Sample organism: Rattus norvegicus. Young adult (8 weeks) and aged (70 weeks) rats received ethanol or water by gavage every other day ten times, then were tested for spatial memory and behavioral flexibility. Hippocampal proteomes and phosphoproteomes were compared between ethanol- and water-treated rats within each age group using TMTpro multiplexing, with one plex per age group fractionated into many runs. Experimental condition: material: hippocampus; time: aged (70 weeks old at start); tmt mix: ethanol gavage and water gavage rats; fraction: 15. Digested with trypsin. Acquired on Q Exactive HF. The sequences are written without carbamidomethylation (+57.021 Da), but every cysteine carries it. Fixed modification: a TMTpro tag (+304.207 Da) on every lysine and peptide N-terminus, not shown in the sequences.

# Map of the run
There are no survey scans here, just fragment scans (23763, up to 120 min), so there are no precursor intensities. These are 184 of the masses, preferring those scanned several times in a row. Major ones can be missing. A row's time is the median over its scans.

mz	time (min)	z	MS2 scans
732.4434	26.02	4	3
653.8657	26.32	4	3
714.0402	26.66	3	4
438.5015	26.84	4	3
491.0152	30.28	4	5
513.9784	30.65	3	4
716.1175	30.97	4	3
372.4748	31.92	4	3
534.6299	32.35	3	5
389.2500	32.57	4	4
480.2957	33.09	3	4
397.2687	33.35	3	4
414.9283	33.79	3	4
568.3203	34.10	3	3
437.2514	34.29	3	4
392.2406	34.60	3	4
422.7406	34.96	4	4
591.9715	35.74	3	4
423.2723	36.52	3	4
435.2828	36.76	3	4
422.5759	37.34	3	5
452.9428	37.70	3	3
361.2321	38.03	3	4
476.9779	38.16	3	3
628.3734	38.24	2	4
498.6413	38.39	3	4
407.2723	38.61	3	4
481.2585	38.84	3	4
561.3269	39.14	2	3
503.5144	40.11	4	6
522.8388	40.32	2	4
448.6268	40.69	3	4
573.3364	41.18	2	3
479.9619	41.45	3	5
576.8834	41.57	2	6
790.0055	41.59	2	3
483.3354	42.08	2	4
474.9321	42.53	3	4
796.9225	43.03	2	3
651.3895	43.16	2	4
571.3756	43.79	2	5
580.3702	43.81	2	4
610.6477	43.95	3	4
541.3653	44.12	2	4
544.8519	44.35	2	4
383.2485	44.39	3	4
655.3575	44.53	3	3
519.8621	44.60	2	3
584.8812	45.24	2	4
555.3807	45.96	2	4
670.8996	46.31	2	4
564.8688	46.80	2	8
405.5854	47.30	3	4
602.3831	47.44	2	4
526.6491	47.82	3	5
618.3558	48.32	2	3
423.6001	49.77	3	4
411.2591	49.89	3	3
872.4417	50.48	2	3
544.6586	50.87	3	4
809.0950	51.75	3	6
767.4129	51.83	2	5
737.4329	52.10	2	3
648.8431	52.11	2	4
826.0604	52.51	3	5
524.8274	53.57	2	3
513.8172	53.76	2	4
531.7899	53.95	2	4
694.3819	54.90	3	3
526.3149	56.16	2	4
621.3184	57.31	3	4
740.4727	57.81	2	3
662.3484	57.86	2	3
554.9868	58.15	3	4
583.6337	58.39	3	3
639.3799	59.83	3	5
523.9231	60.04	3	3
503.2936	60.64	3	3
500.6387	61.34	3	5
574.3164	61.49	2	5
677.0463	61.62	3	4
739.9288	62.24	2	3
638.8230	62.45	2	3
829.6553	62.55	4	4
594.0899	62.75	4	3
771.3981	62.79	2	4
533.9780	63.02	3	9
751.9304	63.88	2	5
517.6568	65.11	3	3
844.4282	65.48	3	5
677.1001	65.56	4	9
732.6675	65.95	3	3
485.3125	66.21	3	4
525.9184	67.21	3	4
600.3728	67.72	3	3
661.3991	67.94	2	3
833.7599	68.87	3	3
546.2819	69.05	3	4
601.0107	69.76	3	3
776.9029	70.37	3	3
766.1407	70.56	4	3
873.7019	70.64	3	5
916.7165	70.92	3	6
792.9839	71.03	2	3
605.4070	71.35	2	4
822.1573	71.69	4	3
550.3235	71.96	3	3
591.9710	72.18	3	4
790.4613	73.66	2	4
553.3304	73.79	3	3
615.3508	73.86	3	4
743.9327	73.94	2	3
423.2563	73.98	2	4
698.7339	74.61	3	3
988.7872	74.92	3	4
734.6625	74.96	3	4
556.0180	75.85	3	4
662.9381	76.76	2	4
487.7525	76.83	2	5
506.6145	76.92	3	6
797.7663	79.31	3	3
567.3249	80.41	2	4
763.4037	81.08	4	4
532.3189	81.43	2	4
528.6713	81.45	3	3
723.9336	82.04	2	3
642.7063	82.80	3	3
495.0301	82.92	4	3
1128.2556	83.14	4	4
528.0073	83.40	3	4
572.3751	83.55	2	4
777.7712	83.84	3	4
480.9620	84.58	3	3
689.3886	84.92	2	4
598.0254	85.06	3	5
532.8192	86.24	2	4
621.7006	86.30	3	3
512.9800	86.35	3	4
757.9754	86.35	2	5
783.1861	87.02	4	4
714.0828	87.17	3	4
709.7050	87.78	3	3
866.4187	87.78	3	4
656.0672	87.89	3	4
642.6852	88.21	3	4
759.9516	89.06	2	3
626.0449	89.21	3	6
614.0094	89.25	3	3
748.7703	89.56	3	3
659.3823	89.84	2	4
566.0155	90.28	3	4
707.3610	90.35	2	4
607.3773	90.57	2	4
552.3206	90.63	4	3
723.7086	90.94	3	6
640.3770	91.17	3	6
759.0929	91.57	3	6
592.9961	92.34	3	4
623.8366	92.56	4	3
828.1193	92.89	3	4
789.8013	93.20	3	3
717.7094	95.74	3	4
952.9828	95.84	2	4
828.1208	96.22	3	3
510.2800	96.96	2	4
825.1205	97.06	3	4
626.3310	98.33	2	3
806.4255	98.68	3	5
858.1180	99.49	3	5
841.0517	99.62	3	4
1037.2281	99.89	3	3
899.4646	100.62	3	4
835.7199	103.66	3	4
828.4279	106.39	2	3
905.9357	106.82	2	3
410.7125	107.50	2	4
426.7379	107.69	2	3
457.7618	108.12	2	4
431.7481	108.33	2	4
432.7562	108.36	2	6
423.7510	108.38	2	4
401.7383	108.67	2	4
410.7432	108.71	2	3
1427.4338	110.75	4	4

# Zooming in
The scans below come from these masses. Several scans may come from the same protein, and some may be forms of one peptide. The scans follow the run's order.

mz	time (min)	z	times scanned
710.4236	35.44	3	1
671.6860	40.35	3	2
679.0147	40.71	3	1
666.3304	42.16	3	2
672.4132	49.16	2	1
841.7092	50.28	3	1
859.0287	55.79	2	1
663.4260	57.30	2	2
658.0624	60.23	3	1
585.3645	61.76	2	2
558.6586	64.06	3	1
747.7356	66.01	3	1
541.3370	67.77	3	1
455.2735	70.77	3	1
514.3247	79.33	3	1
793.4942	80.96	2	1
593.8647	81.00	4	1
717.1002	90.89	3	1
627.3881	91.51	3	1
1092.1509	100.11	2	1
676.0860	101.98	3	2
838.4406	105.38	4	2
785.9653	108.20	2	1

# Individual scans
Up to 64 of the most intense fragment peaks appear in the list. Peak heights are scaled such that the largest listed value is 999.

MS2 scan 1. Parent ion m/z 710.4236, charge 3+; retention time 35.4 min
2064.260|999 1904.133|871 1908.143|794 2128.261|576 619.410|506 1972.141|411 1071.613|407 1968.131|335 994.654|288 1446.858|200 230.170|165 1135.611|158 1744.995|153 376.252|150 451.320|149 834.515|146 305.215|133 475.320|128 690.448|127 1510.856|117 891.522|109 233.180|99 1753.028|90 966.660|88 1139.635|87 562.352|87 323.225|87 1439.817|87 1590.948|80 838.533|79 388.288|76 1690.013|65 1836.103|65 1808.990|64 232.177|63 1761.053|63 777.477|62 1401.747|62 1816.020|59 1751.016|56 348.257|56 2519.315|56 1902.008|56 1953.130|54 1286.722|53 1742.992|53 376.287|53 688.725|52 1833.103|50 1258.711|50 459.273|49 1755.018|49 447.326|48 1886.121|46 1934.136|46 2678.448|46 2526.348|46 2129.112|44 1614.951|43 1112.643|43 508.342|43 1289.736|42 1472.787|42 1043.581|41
Best candidate: AVSKPM(+15.99)GGSAPAK (confident, 99%)
Fragment ions: y1 451.32, y3 619.41, y4 690.45, y5 777.48, y7 891.52, y9 1135.61, b1 376.25, b2 475.32, b3 562.35, b4 994.65, b9 1439.82, b10 1510.86, y9-CH4SO 1071.61, y11-CH4SO 1590.95, y12-CH4SO 1690.01, b10-CH4SO 1446.86, b12-CH4SO 1614.95, a1 348.26, a2 447.33, a4 966.66, cleaved tag 305.22

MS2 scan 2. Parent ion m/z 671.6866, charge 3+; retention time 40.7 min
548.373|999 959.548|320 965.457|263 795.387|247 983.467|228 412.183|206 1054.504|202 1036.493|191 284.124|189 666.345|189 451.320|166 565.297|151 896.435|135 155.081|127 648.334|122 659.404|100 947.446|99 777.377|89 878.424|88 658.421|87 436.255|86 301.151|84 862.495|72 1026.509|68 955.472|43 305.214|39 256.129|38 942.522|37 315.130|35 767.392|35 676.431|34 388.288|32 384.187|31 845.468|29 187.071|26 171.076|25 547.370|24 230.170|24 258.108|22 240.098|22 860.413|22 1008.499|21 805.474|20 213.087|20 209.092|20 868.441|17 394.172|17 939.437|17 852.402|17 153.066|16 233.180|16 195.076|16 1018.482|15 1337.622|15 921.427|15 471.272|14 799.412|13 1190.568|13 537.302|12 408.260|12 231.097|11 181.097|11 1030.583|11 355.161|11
Best candidate: METETSAPGEQPK (confident, 99%)
Fragment ions: y1 451.32, y2 548.37, y3 676.43, y4 805.47, y5 862.50, y6 959.55, y7 1030.58, b1 436.26, b2 565.30, b3 666.35, b4 795.39, b5 896.44, b6 983.47, b7 1054.50, b10 1337.62, y3-H2O 658.42, y3-NH3 659.40, y5-NH3 845.47, y6-NH3 942.52, y6-H2O^2 471.27, b3-H2O 648.33, b4-H2O 777.38, b5-H2O 878.42, b6-H2O 965.46, b7-H2O 1036.49, b9-H2O 1190.57, a1 408.26, a2 537.30, a4 767.39, a5 868.44, a6 955.47, a7 1026.51, int PG 155.08, int GE 187.07, int ET-H2O 213.09, int ET 231.10, int EQ-H2O 240.10, int SAP 256.13, int EQ 258.11, int PGE 284.12, int GEQ 315.13, int EQP 355.16, int PGEQ 412.18, cleaved tag 305.21

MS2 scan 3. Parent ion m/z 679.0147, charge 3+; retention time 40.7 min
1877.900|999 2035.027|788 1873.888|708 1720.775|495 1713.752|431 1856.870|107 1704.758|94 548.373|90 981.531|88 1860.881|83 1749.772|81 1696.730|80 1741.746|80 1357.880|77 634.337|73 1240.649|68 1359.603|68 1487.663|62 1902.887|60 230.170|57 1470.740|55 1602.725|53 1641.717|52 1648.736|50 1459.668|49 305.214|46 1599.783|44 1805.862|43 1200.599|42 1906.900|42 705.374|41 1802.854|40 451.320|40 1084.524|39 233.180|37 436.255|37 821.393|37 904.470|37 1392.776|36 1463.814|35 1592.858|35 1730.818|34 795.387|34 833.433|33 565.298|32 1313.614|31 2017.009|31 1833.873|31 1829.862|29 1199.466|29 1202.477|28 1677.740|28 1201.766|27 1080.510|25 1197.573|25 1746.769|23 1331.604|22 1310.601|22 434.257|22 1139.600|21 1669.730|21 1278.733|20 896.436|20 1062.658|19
Best candidate: METETSAPGEQPK plus a sodium ion in place of a proton (+21.982 Da), site not determined (possible, 40%) or other (possible, 60%)
Fragment ions: y1 451.32, y2 548.37, y6 981.53, y8 1139.60, y9 1240.65, y11 1470.74, y12 1599.78, b1 436.26, b2 565.30, b4 795.39, b5 896.44, b10 1359.60, b11 1487.66, a10 1331.60, a11 1459.67, parent 2035.03, cleaved tag 305.21

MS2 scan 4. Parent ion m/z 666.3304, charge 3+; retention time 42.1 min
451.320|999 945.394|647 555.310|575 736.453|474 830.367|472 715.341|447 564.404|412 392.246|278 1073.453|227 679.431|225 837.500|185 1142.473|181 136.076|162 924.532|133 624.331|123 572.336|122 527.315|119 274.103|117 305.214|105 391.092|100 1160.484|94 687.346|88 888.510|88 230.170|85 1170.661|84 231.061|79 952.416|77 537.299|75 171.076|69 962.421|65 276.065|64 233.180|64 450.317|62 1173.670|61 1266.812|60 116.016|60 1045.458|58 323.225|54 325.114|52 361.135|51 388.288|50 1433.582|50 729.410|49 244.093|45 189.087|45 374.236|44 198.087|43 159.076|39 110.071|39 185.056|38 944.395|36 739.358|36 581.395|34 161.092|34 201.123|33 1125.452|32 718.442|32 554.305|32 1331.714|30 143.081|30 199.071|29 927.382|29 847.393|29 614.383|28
Best candidate: SYCN(+0.98)DQSTGDIK (confident, 99%)
Fragment ions: y1 451.32, y2 564.40, y3 679.43, y4 736.45, y5 837.50, y6 924.53, b1 392.25, b2 555.31, b3 715.34, b4 830.37, b5 945.39, b6 1073.45, b7 1160.48, b10 1433.58, y4-H2O 718.44, b2-H2O 537.30, b5-H2O 927.38, b7-H2O 1142.47, a2 527.32, a3 687.35, a6 1045.46, int TG 159.08, int ST-CO 161.09, int ST-H2O 171.08, int ST 189.09, int N(+0.98)D 231.06, int DQ 244.09, int TGD 274.10, int CN(+0.98) 276.07, int STGD 361.14, int CN(+0.98)D 391.09, imm Y 136.08, cleaved tag 305.21

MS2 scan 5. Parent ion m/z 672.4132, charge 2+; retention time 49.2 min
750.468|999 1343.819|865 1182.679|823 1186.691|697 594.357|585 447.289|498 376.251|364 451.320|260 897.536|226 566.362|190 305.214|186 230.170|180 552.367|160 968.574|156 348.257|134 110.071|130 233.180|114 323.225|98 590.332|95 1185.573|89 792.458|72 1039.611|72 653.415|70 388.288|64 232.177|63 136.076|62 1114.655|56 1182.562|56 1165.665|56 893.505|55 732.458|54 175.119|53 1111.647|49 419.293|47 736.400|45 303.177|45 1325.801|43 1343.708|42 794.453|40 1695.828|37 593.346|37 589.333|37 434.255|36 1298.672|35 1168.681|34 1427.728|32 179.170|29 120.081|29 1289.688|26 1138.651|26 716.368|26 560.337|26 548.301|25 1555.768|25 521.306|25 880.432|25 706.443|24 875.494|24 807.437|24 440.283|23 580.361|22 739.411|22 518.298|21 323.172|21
Best candidate: AAFPTTK (confident, 99%)
Fragment ions: y1 451.32, y2 552.37, y3 653.42, y4 750.47, y5 897.54, y6 968.57, b1 376.25, b2 447.29, b3 594.36, b5 792.46, b6 893.51, y4-H2O 732.46, b6-H2O 875.49, a1 348.26, a2 419.29, a3 566.36, parent 1343.82, imm F 120.08, cleaved tag 305.21

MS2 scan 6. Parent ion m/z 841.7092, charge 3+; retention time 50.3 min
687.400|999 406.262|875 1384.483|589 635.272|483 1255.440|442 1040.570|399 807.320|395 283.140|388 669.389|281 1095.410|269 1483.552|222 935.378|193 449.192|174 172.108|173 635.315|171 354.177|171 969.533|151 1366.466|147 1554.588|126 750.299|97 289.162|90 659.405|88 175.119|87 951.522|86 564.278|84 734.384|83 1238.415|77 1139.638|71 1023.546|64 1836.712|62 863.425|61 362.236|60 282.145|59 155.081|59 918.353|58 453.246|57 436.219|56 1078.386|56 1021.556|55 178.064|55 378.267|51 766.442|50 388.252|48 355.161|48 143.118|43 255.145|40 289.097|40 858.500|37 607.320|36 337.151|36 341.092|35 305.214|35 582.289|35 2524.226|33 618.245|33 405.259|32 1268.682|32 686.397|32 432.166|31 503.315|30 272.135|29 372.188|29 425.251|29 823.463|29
Best candidate: TPPSPGQAVECCQGDWCNR (confident, 99%)
Fragment ions: y1 175.12, y2 289.16, y3 449.19, y4 635.27, y5 750.30, y6 807.32, y7 935.38, y8 1095.41, y9 1255.44, y10 1384.48, y11 1483.55, y12 1554.59, y15 1836.71, b1 406.26, b2 503.32, b4 687.40, b7 969.53, b8 1040.57, b9 1139.64, b10 1268.68, y2-NH3 272.14, y3-NH3 432.17, y4-NH3 618.25, y7-NH3 918.35, y8-NH3 1078.39, y9-NH3 1238.42, y10-H2O 1366.47, b4-H2O 669.39, b5-H2O 766.44, b6-H2O 823.46, b7-H2O 951.52, b8-NH3 1023.55, a1 378.27, a4 659.41, int PG 155.08, int PPS 282.15, int PGQ 283.14, int CQ 289.10, int PGQA 354.18, int PPSPG 436.22, int PGQAV 453.25, int PPSPGQ 564.28, int PGQAVE 582.29, cleaved tag 305.21

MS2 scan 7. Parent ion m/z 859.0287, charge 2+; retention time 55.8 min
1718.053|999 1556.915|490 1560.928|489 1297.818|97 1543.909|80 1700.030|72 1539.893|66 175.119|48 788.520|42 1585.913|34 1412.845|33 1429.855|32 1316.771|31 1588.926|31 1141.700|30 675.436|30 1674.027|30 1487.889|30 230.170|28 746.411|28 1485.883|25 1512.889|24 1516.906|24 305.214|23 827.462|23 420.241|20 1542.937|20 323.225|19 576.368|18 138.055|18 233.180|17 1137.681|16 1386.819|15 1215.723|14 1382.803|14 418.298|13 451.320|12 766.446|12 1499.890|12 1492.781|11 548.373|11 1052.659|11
Best candidate: DKVTYTLLR (probable, 90%)
Fragment ions: y1 175.12, y6 766.45, y8 1297.82, b1 420.24, b4 1052.66, b5 1215.72, b6 1316.77, b7 1429.86, b8 1542.94, cleaved tag 305.21

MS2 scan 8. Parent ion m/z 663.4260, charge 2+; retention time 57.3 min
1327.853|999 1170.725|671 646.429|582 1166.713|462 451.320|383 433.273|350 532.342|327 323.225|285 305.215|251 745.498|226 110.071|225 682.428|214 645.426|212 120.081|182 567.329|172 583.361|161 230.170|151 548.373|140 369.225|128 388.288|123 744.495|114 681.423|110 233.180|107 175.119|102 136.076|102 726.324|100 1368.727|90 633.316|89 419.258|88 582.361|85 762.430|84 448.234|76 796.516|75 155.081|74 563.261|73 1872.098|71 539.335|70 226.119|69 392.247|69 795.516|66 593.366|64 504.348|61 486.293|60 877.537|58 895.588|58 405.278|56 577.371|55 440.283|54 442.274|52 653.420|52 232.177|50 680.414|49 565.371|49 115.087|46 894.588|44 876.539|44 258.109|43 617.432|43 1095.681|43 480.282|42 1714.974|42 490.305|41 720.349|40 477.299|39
Best candidate: unassigned

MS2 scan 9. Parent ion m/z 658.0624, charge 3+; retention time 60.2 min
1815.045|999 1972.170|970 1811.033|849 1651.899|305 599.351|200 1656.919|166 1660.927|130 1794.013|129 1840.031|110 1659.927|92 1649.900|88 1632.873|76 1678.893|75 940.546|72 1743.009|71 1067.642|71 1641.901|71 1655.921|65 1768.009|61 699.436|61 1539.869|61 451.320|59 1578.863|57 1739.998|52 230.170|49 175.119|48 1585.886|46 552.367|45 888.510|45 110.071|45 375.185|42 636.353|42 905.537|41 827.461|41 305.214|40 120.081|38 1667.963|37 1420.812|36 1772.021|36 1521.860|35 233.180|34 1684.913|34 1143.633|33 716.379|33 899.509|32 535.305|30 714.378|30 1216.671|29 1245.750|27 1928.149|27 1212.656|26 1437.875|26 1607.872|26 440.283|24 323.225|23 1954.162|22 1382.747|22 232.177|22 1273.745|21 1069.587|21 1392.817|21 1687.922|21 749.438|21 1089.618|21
Best candidate: TETIRPASIFTK (probable, 90%)
Fragment ions: y1 451.32, y2 552.37, y3 699.44, y7 1067.64, y10 1437.88, b2 535.31, b3 636.35, b4 749.44, b5 905.54, b9 1273.75, b10 1420.81, b11 1521.86, b5-NH3 888.51, b8-NH3 1143.63, a9 1245.75, a10 1392.82, parent 1972.17, imm F 120.08, cleaved tag 305.21

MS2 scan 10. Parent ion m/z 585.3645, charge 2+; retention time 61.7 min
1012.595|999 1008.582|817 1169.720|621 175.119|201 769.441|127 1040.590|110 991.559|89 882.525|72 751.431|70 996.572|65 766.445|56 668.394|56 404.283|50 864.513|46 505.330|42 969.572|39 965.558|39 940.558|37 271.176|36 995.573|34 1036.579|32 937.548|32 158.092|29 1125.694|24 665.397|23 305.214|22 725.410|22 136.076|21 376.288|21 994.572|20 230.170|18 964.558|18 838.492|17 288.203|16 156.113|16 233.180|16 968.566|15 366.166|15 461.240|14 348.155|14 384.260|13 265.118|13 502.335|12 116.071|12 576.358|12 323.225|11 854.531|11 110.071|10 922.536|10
Against scan 7, the neutral mass is about 547.33 Da lighter. Shared peaks include that scan's y1 and y6. Shifted by that mass: that scan's b4 to 505.33 (b2 here), b5 to 668.39 (b3 here), b6 to 769.44 (b4 here), b7 to 882.53 (b5 here).
Best candidate: VTYTLLR (probable, 90%) or VTYTILR (unlikely, 5%)
Leucine and isoleucine cannot be told apart here.
Fragment ions, taking the likeliest candidate: y1 175.12, y2 288.20, y4 502.34, y5 665.40, y6 766.45, b1 404.28, b2 505.33, b3 668.39, b4 769.44, b5 882.53, y1-NH3 158.09, y2-NH3 271.18, y3-NH3 384.26, b4-H2O 751.43, b5-H2O 864.51, a1 376.29, a5 854.53, parent-H2O^2 576.36, parent 1169.72, int TYT-H2O 348.16, int TYT 366.17, imm Y 136.08, cleaved tag 305.21

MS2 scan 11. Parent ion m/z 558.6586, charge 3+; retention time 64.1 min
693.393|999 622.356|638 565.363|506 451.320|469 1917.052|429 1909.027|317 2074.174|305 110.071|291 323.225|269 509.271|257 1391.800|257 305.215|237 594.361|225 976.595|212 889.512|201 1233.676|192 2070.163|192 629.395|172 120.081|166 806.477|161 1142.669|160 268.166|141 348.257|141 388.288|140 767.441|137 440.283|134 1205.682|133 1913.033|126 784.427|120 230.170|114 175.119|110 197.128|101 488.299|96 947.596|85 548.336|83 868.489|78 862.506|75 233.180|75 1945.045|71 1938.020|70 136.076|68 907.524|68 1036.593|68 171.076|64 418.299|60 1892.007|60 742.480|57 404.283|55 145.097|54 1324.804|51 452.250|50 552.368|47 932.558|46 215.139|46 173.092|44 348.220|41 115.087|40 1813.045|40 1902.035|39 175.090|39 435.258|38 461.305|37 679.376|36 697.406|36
Best candidate: M(+15.99)GLALTAMNK (confident, 99%)
Fragment ions: y1 451.32, y2 565.36, y4 767.44, y5 868.49, b1 452.25, b2 509.27, b3 622.36, b4 693.39, b5 806.48, b6 907.52, y2-NH3 548.34, y3-NH3 679.38, y9-NH3 1205.68, b4-CH4SO 629.40, b5-CH4SO 742.48, b6-H2O 889.51, a3 594.36, int TA-CO 145.10, int TA 173.09, int LT-H2O 197.13, int LT 215.14, cleaved tag 305.22

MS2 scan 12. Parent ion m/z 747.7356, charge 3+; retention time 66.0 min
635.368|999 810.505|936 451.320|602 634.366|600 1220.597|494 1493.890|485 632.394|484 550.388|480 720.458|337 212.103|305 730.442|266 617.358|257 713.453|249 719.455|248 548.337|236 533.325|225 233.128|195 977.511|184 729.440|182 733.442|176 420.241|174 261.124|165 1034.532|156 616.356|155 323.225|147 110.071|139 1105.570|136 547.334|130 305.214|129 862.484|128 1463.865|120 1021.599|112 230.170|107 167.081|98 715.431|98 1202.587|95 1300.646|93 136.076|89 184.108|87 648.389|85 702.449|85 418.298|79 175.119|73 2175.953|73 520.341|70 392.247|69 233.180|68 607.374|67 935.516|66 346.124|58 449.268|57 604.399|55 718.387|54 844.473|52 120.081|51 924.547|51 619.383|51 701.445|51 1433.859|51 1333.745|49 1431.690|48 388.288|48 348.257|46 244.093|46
Best candidate: DLVTEDGADPNPYVK (confident, 99%)
Fragment ions: y1 451.32, y2 550.39, y3 713.45, y4 810.51, y5 924.55, y6 1021.60, b1 420.24, b2 533.33, b3 632.39, b4 733.44, b5 862.48, b6 977.51, b7 1034.53, b8 1105.57, b9 1220.60, b11 1431.69, b4-H2O 715.43, b5-H2O 844.47, b9-H2O 1202.59, a1 392.25, a3 604.40, int PN-CO 184.11, int PN 212.10, int PY-CO 233.13, int DGA 244.09, int PY 261.12, int TED 346.12, imm Y 136.08, cleaved tag 305.21

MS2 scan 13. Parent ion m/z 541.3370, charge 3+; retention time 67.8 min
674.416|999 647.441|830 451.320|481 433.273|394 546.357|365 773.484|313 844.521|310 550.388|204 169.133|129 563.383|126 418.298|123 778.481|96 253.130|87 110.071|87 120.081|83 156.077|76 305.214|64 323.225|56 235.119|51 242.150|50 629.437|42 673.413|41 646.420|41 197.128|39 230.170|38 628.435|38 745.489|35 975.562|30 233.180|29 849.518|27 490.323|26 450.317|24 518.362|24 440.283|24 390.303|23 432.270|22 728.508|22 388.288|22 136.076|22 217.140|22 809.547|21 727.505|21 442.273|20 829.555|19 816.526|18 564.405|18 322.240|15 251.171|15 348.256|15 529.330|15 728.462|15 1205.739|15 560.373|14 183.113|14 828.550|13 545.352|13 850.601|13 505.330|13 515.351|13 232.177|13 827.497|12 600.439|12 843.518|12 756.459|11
Best candidate: QLQVAMPVK (confident, 99%)
Fragment ions: y1 451.32, y2 550.39, y3 647.44, y4 778.48, y5 849.52, b1 433.27, b2 546.36, b3 674.42, b4 773.48, b5 844.52, b6 975.56, b2-NH3 529.33, b4-NH3 756.46, b5-NH3 827.50, a2 518.36, a3 646.42, a4 745.49, a5 816.53, int PV-CO 169.13, int PV 197.13, int LQ 242.15, cleaved tag 305.21

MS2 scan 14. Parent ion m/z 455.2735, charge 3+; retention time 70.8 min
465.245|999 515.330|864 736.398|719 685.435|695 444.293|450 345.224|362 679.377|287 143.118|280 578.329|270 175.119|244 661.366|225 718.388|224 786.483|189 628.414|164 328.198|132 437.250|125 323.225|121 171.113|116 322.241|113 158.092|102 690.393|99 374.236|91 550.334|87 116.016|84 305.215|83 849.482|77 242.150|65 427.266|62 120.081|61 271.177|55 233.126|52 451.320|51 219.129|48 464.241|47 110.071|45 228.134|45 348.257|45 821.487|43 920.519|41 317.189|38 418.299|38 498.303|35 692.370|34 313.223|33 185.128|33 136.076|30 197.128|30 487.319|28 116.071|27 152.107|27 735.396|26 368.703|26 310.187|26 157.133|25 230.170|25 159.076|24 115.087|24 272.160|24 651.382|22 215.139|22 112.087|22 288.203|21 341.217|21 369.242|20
Best candidate: CLTGLAVGLR (confident, 99%)
Fragment ions: y1 175.12, y2 288.20, y3 345.22, y4 444.29, y5 515.33, y6 628.41, y7 685.44, y8 786.48, b1 465.25, b2 578.33, b3 679.38, b4 736.40, b5 849.48, b6 920.52, y1-NH3 158.09, y2-NH3 271.18, y3-NH3 328.20, y4-NH3 427.27, y5-NH3 498.30, b3-H2O 661.37, b4-H2O 718.39, a1 437.25, a2 550.33, a3 651.38, a5 821.49, int GL-CO 143.12, int LA-CO 157.13, int TG 159.08, int GL 171.11, int LA 185.13, int LT-H2O 197.13, int LT 215.14, int AVG 228.13, int GLA 242.15, int LTG 272.16, int GLAV 341.22, imm R-NH3 112.09, cleaved tag 305.22

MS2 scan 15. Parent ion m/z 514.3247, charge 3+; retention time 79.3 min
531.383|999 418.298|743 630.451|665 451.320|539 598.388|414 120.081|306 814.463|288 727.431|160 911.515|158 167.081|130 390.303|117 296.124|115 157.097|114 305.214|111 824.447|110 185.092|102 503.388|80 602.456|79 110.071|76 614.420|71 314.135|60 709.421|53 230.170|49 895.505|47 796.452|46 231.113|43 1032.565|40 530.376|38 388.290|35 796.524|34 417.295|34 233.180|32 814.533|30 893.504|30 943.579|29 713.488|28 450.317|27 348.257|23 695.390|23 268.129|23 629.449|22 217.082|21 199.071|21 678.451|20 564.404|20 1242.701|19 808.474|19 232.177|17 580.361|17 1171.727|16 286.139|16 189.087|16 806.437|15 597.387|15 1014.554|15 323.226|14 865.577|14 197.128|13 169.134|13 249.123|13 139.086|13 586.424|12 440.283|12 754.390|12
Best candidate: LIVPSEFK (confident, 99%)
Fragment ions: y1 451.32, y2 598.39, y3 727.43, y4 814.46, y5 911.52, b1 418.30, b2 531.38, b3 630.45, b5 814.53, b6 943.58, y3-H2O 709.42, y4-H2O 796.45, y5-H2O 893.50, b5-H2O 796.52, a1 390.30, a2 503.39, a3 602.46, int PS-CO 157.10, int PS-H2O 167.08, int VP-CO 169.13, int PS 185.09, int SE-CO 189.09, int VP 197.13, int SE-H2O 199.07, int SE 217.08, int PSE-H2O 296.12, int PSE 314.14, imm F 120.08, cleaved tag 305.21

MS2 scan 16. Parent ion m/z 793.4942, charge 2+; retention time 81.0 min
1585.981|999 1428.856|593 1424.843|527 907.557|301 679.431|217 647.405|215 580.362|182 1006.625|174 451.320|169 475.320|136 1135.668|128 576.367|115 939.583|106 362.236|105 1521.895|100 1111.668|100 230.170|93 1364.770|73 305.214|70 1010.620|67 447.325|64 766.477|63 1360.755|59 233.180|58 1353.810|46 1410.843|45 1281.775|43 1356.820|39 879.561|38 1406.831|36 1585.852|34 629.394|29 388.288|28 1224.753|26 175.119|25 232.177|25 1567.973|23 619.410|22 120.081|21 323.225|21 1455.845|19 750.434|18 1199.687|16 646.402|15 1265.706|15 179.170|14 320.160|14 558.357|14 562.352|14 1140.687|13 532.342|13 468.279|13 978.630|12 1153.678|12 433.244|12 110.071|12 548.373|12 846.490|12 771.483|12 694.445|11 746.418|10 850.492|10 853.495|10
Best candidate: GITAFIVEK (confident, 99%)
Fragment ions: y1 451.32, y2 580.36, y3 679.43, y5 939.58, y6 1010.62, y7 1111.67, y8 1224.75, b1 362.24, b2 475.32, b3 576.37, b4 647.41, b6 907.56, b7 1006.63, b8 1135.67, y2-H2O 562.35, b3-H2O 558.36, b4-H2O 629.39, a2 447.33, a3 548.37, a4 619.41, a6 879.56, a7 978.63, parent 1585.98, int TAF 320.16, int ITAF 433.24, imm F 120.08, cleaved tag 305.21

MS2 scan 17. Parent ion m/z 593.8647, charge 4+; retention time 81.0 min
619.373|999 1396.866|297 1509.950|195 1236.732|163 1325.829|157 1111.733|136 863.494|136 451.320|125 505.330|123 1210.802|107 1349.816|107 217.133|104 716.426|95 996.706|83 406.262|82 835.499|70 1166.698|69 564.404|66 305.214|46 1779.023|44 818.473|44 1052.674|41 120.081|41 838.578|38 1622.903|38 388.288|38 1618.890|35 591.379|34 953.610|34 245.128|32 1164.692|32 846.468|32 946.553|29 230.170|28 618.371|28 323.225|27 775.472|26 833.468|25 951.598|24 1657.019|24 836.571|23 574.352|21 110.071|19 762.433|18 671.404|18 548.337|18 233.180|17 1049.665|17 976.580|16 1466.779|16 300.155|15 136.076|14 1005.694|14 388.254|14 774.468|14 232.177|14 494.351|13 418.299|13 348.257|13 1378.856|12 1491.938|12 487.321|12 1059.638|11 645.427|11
Best candidate: TVNPFLADVDKLK (confident, 99%)
Fragment ions: y1 451.32, y2 564.40, y3 996.71, y4 1111.73, y5 1210.80, y6 1325.83, y7 1396.87, y8 1509.95, y9 1657.02, b1 406.26, b2 505.33, b3 619.37, b4 716.43, b5 863.49, b6 976.58, y7-H2O 1378.86, y8-H2O 1491.94, b2-H2O 487.32, b5-NH3 846.47, a3 591.38, a5 835.50, int PF-CO 217.13, int PF 245.13, int LAD 300.16, int DK 548.34, int DVDK 762.43, imm F 120.08, cleaved tag 305.21

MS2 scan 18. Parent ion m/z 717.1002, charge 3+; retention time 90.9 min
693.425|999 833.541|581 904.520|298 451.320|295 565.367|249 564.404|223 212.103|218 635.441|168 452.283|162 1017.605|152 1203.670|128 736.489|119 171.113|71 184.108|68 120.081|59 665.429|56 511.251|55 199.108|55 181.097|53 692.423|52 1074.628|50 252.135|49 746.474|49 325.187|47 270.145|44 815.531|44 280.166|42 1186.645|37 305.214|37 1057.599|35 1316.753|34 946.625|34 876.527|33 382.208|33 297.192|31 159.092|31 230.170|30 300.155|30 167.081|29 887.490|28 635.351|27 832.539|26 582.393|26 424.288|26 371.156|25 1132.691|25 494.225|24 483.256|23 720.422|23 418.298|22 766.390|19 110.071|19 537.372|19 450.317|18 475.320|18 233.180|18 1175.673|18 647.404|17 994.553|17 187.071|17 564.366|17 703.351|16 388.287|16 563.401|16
Best candidate: FIQPNIGELPTALK (confident, 99%)
Fragment ions: y1 451.32, y2 564.40, y3 635.44, y4 736.49, y5 833.54, y6 946.63, y8 1132.69, b1 452.28, b2 565.37, b3 693.43, b5 904.52, b6 1017.61, b7 1074.63, b8 1203.67, b9 1316.75, y5-H2O 815.53, y11-NH3^2 720.42, b5-NH3 887.49, b7-NH3 1057.60, b8-NH3 1186.65, a1 424.29, a2 537.37, a3 665.43, a5 876.53, a8 1175.67, int IG 171.11, int PT-H2O 181.10, int PN-CO 184.11, int GE 187.07, int PT 199.11, int PN 212.10, int PTA-H2O 252.14, int PTA 270.15, int IGE 300.16, int PNI 325.19, int PNIG 382.21, int PNIGE 511.25, imm F 120.08, cleaved tag 305.21

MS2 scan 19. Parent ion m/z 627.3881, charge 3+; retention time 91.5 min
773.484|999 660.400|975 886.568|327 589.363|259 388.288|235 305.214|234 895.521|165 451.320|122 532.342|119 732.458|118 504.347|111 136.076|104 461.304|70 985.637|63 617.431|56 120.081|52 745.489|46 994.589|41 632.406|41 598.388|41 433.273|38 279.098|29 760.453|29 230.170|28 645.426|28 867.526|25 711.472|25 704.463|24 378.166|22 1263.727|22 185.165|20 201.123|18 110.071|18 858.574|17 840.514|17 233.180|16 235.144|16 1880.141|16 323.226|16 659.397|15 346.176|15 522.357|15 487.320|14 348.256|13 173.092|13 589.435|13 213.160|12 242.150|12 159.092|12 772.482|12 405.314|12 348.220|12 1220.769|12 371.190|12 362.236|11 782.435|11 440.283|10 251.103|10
Best candidate: unidentified

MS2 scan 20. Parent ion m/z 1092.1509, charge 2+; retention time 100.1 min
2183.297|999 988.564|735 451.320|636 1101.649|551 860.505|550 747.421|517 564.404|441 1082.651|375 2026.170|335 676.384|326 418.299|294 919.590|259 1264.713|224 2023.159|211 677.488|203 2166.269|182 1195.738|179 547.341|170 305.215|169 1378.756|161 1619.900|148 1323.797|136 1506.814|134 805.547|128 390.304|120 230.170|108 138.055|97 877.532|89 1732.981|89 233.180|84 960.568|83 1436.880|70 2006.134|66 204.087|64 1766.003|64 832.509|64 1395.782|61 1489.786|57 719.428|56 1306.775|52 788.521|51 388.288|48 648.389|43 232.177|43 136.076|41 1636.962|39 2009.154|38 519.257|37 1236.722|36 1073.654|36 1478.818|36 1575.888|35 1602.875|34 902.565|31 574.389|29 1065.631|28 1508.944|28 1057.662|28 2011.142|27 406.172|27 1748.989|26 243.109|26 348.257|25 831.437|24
Best candidate: IEEALQLYNQIIK (confident, 99%)
Fragment ions: y1 451.32, y2 564.40, y3 677.49, y4 805.55, y5 919.59, y6 1082.65, y7 1195.74, y8 1323.80, y9 1436.88, y11 1636.96, y12 1766.00, b1 418.30, b2 547.34, b3 676.38, b4 747.42, b5 860.51, b6 988.56, b7 1101.65, b8 1264.71, b9 1378.76, b10 1506.81, b11 1619.90, b12 1732.98, y4-NH3 788.52, y5-NH3 902.57, y6-NH3 1065.63, y8-NH3 1306.78, y12-NH3 1748.99, b10-NH3 1489.79, b11-NH3 1602.88, a1 390.30, a3 648.39, a4 719.43, a5 832.51, a6 960.57, a7 1073.65, a8 1236.72, a10 1478.82, parent 2183.30, int NQ 243.11, int YNQ 406.17, int QLYN 519.26, imm Y 136.08, cleaved tag 305.22

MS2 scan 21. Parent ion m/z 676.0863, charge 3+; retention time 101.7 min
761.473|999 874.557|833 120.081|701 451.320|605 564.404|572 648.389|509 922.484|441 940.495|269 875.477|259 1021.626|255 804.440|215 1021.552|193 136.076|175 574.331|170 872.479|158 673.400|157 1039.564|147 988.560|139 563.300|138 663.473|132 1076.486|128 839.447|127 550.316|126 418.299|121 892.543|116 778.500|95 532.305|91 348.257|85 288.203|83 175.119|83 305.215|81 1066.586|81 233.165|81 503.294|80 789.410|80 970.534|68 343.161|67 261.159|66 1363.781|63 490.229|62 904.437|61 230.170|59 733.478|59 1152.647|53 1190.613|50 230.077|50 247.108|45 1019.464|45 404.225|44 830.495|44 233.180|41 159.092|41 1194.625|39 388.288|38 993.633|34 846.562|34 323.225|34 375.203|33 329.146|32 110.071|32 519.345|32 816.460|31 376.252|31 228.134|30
Best candidate: LTEIIFLNDVIK (confident, 99%)
Fragment ions: y1 451.32, y2 564.40, y3 663.47, y4 778.50, y5 892.54, b1 418.30, b2 519.35, b3 648.39, b4 761.47, b5 874.56, b6 1021.63, b9 1363.78, a4 733.48, a5 846.56, a6 993.63, int LN 228.13, int ND 230.08, int IF-CO 233.17, int IF 261.16, int NDV 329.15, int LND 343.16, int FLN 375.20, int FLND 490.23, imm F 120.08, cleaved tag 305.22
Probably co-isolated: EELYTVLAMVAVTQR (3+), giving y1 175.12, y3 404.23, y4 503.29, b2 563.30, y5 574.33, y6 673.40, y7 804.44, b4 839.45, y8 875.48, b5 940.50, y9 988.56, b6 1039.56, b7 1152.65

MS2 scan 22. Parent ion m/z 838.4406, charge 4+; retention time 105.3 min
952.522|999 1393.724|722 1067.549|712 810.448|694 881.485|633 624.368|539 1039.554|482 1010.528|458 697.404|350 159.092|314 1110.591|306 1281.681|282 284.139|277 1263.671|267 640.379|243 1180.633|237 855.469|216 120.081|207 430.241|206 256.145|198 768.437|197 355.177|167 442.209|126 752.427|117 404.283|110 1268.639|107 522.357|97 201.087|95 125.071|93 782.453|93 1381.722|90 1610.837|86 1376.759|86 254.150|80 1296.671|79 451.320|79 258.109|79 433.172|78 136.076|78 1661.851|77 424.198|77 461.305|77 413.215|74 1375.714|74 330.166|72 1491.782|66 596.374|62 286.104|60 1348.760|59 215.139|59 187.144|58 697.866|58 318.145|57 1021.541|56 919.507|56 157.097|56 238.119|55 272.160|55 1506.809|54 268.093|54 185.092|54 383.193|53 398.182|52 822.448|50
Best candidate: VGYWAEGLTLDTSFIPWASPSAGPLPASR (confident, 99%)
Fragment ions: y4 430.24, y6 640.38, y7 697.40, y8 768.44, y9 855.47, y10 952.52, y11 1039.55, y12 1110.59, y13 1296.67, y14 1393.72, y15 1506.81, b1 404.28, b2 461.31, b3 624.37, b4 810.45, b5 881.49, b6 1010.53, b7 1067.55, b8 1180.63, b9 1281.68, b12 1610.84, y4-NH3 413.22, y11-H2O 1021.54, y14-H2O 1375.71, b9-H2O 1263.67, b10-H2O 1376.76, b11-H2O 1491.78, a3 596.37, a4 782.45, int SP-CO 157.10, int SP 185.09, int LT-CO 187.14, int AE 201.09, int LT 215.14, int GLT-H2O 254.15, int PW-CO 256.15, int AEG 258.11, int GLT 272.16, int PW 284.14, int TLD 330.17, int PWA 355.18, int PWAS 442.21, imm F 120.08, imm Y 136.08, imm W 159.09

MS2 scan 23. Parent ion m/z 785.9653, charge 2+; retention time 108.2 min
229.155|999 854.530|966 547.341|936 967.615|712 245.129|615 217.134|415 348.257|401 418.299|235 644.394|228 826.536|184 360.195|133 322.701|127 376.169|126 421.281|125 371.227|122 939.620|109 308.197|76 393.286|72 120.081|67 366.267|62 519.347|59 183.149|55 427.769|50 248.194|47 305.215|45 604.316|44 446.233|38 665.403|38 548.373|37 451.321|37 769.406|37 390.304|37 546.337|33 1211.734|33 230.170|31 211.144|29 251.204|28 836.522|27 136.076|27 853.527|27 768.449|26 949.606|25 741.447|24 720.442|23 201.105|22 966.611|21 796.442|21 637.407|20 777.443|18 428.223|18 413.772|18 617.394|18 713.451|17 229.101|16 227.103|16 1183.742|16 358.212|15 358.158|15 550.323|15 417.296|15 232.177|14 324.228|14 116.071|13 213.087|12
Best candidate: unassigned

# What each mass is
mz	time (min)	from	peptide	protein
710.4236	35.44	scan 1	AVSKPM(+15.99)GGSAPAK	Ckap5
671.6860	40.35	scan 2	METETSAPGEQPK	Slc4a4
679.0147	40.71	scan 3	METETSAPGEQPK, carrying a sodium ion in place of a proton (+21.982 Da) at an undetermined site (only a guess)	Slc4a4, if the peptide is right
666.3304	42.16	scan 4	SYCN(+0.98)DQSTGDIK	Hprt1
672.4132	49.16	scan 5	AAFPTTK	Hba1 (or a close relative)
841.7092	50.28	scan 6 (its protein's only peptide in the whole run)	TPPSPGQAVECCQGDWCNR	Acvr1 (rests on one peptide)
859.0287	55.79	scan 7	DKVTYTLLR	Slc4a4
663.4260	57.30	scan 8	no label	-
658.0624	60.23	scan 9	TETIRPASIFTK	Cpt2
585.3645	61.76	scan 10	VTYTLLR	Slc4a4
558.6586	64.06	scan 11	M(+15.99)GLALTAMNK	Sgtb
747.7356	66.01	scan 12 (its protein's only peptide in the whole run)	DLVTEDGADPNPYVK	Pik3c2a (rests on one peptide)
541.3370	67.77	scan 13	QLQVAMPVK	Il1rap
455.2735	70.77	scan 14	CLTGLAVGLR	Ckap5
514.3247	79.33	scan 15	LIVPSEFK	Slc4a4
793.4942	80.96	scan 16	GITAFIVEK	Ivd
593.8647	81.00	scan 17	TVNPFLADVDKLK	Ckap5
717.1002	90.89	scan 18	FIQPNIGELPTALK	Ckap5
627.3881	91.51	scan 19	no label	-
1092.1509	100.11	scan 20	IEEALQLYNQIIK	Srp72
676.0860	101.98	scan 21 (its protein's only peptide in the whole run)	LTEIIFLNDVIK	Polr3a (rests on one peptide)
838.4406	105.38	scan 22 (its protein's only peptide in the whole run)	VGYWAEGLTLDTSFIPWASPSAGPLPASR	Grm2 (rests on one peptide)
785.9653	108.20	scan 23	no label	-

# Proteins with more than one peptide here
- Scans 1, 14, 17 and 18: 4 peptides of Cytoskeleton-associated protein 5 (Ckap5, A0A8I6ALB1). These scans cover residues 343-352, 474-486, 893-906 and 1090-1102 of its 2040 residues.
- Scans 2, 7, 10 and 15: 4 peptides of Electrogenic sodium bicarbonate cotransporter 1 (Slc4a4, Q9JI66). These scans cover residues 202-210, 753-760 and 857-869 of its 1079 residues. Scan 3 may belong here too.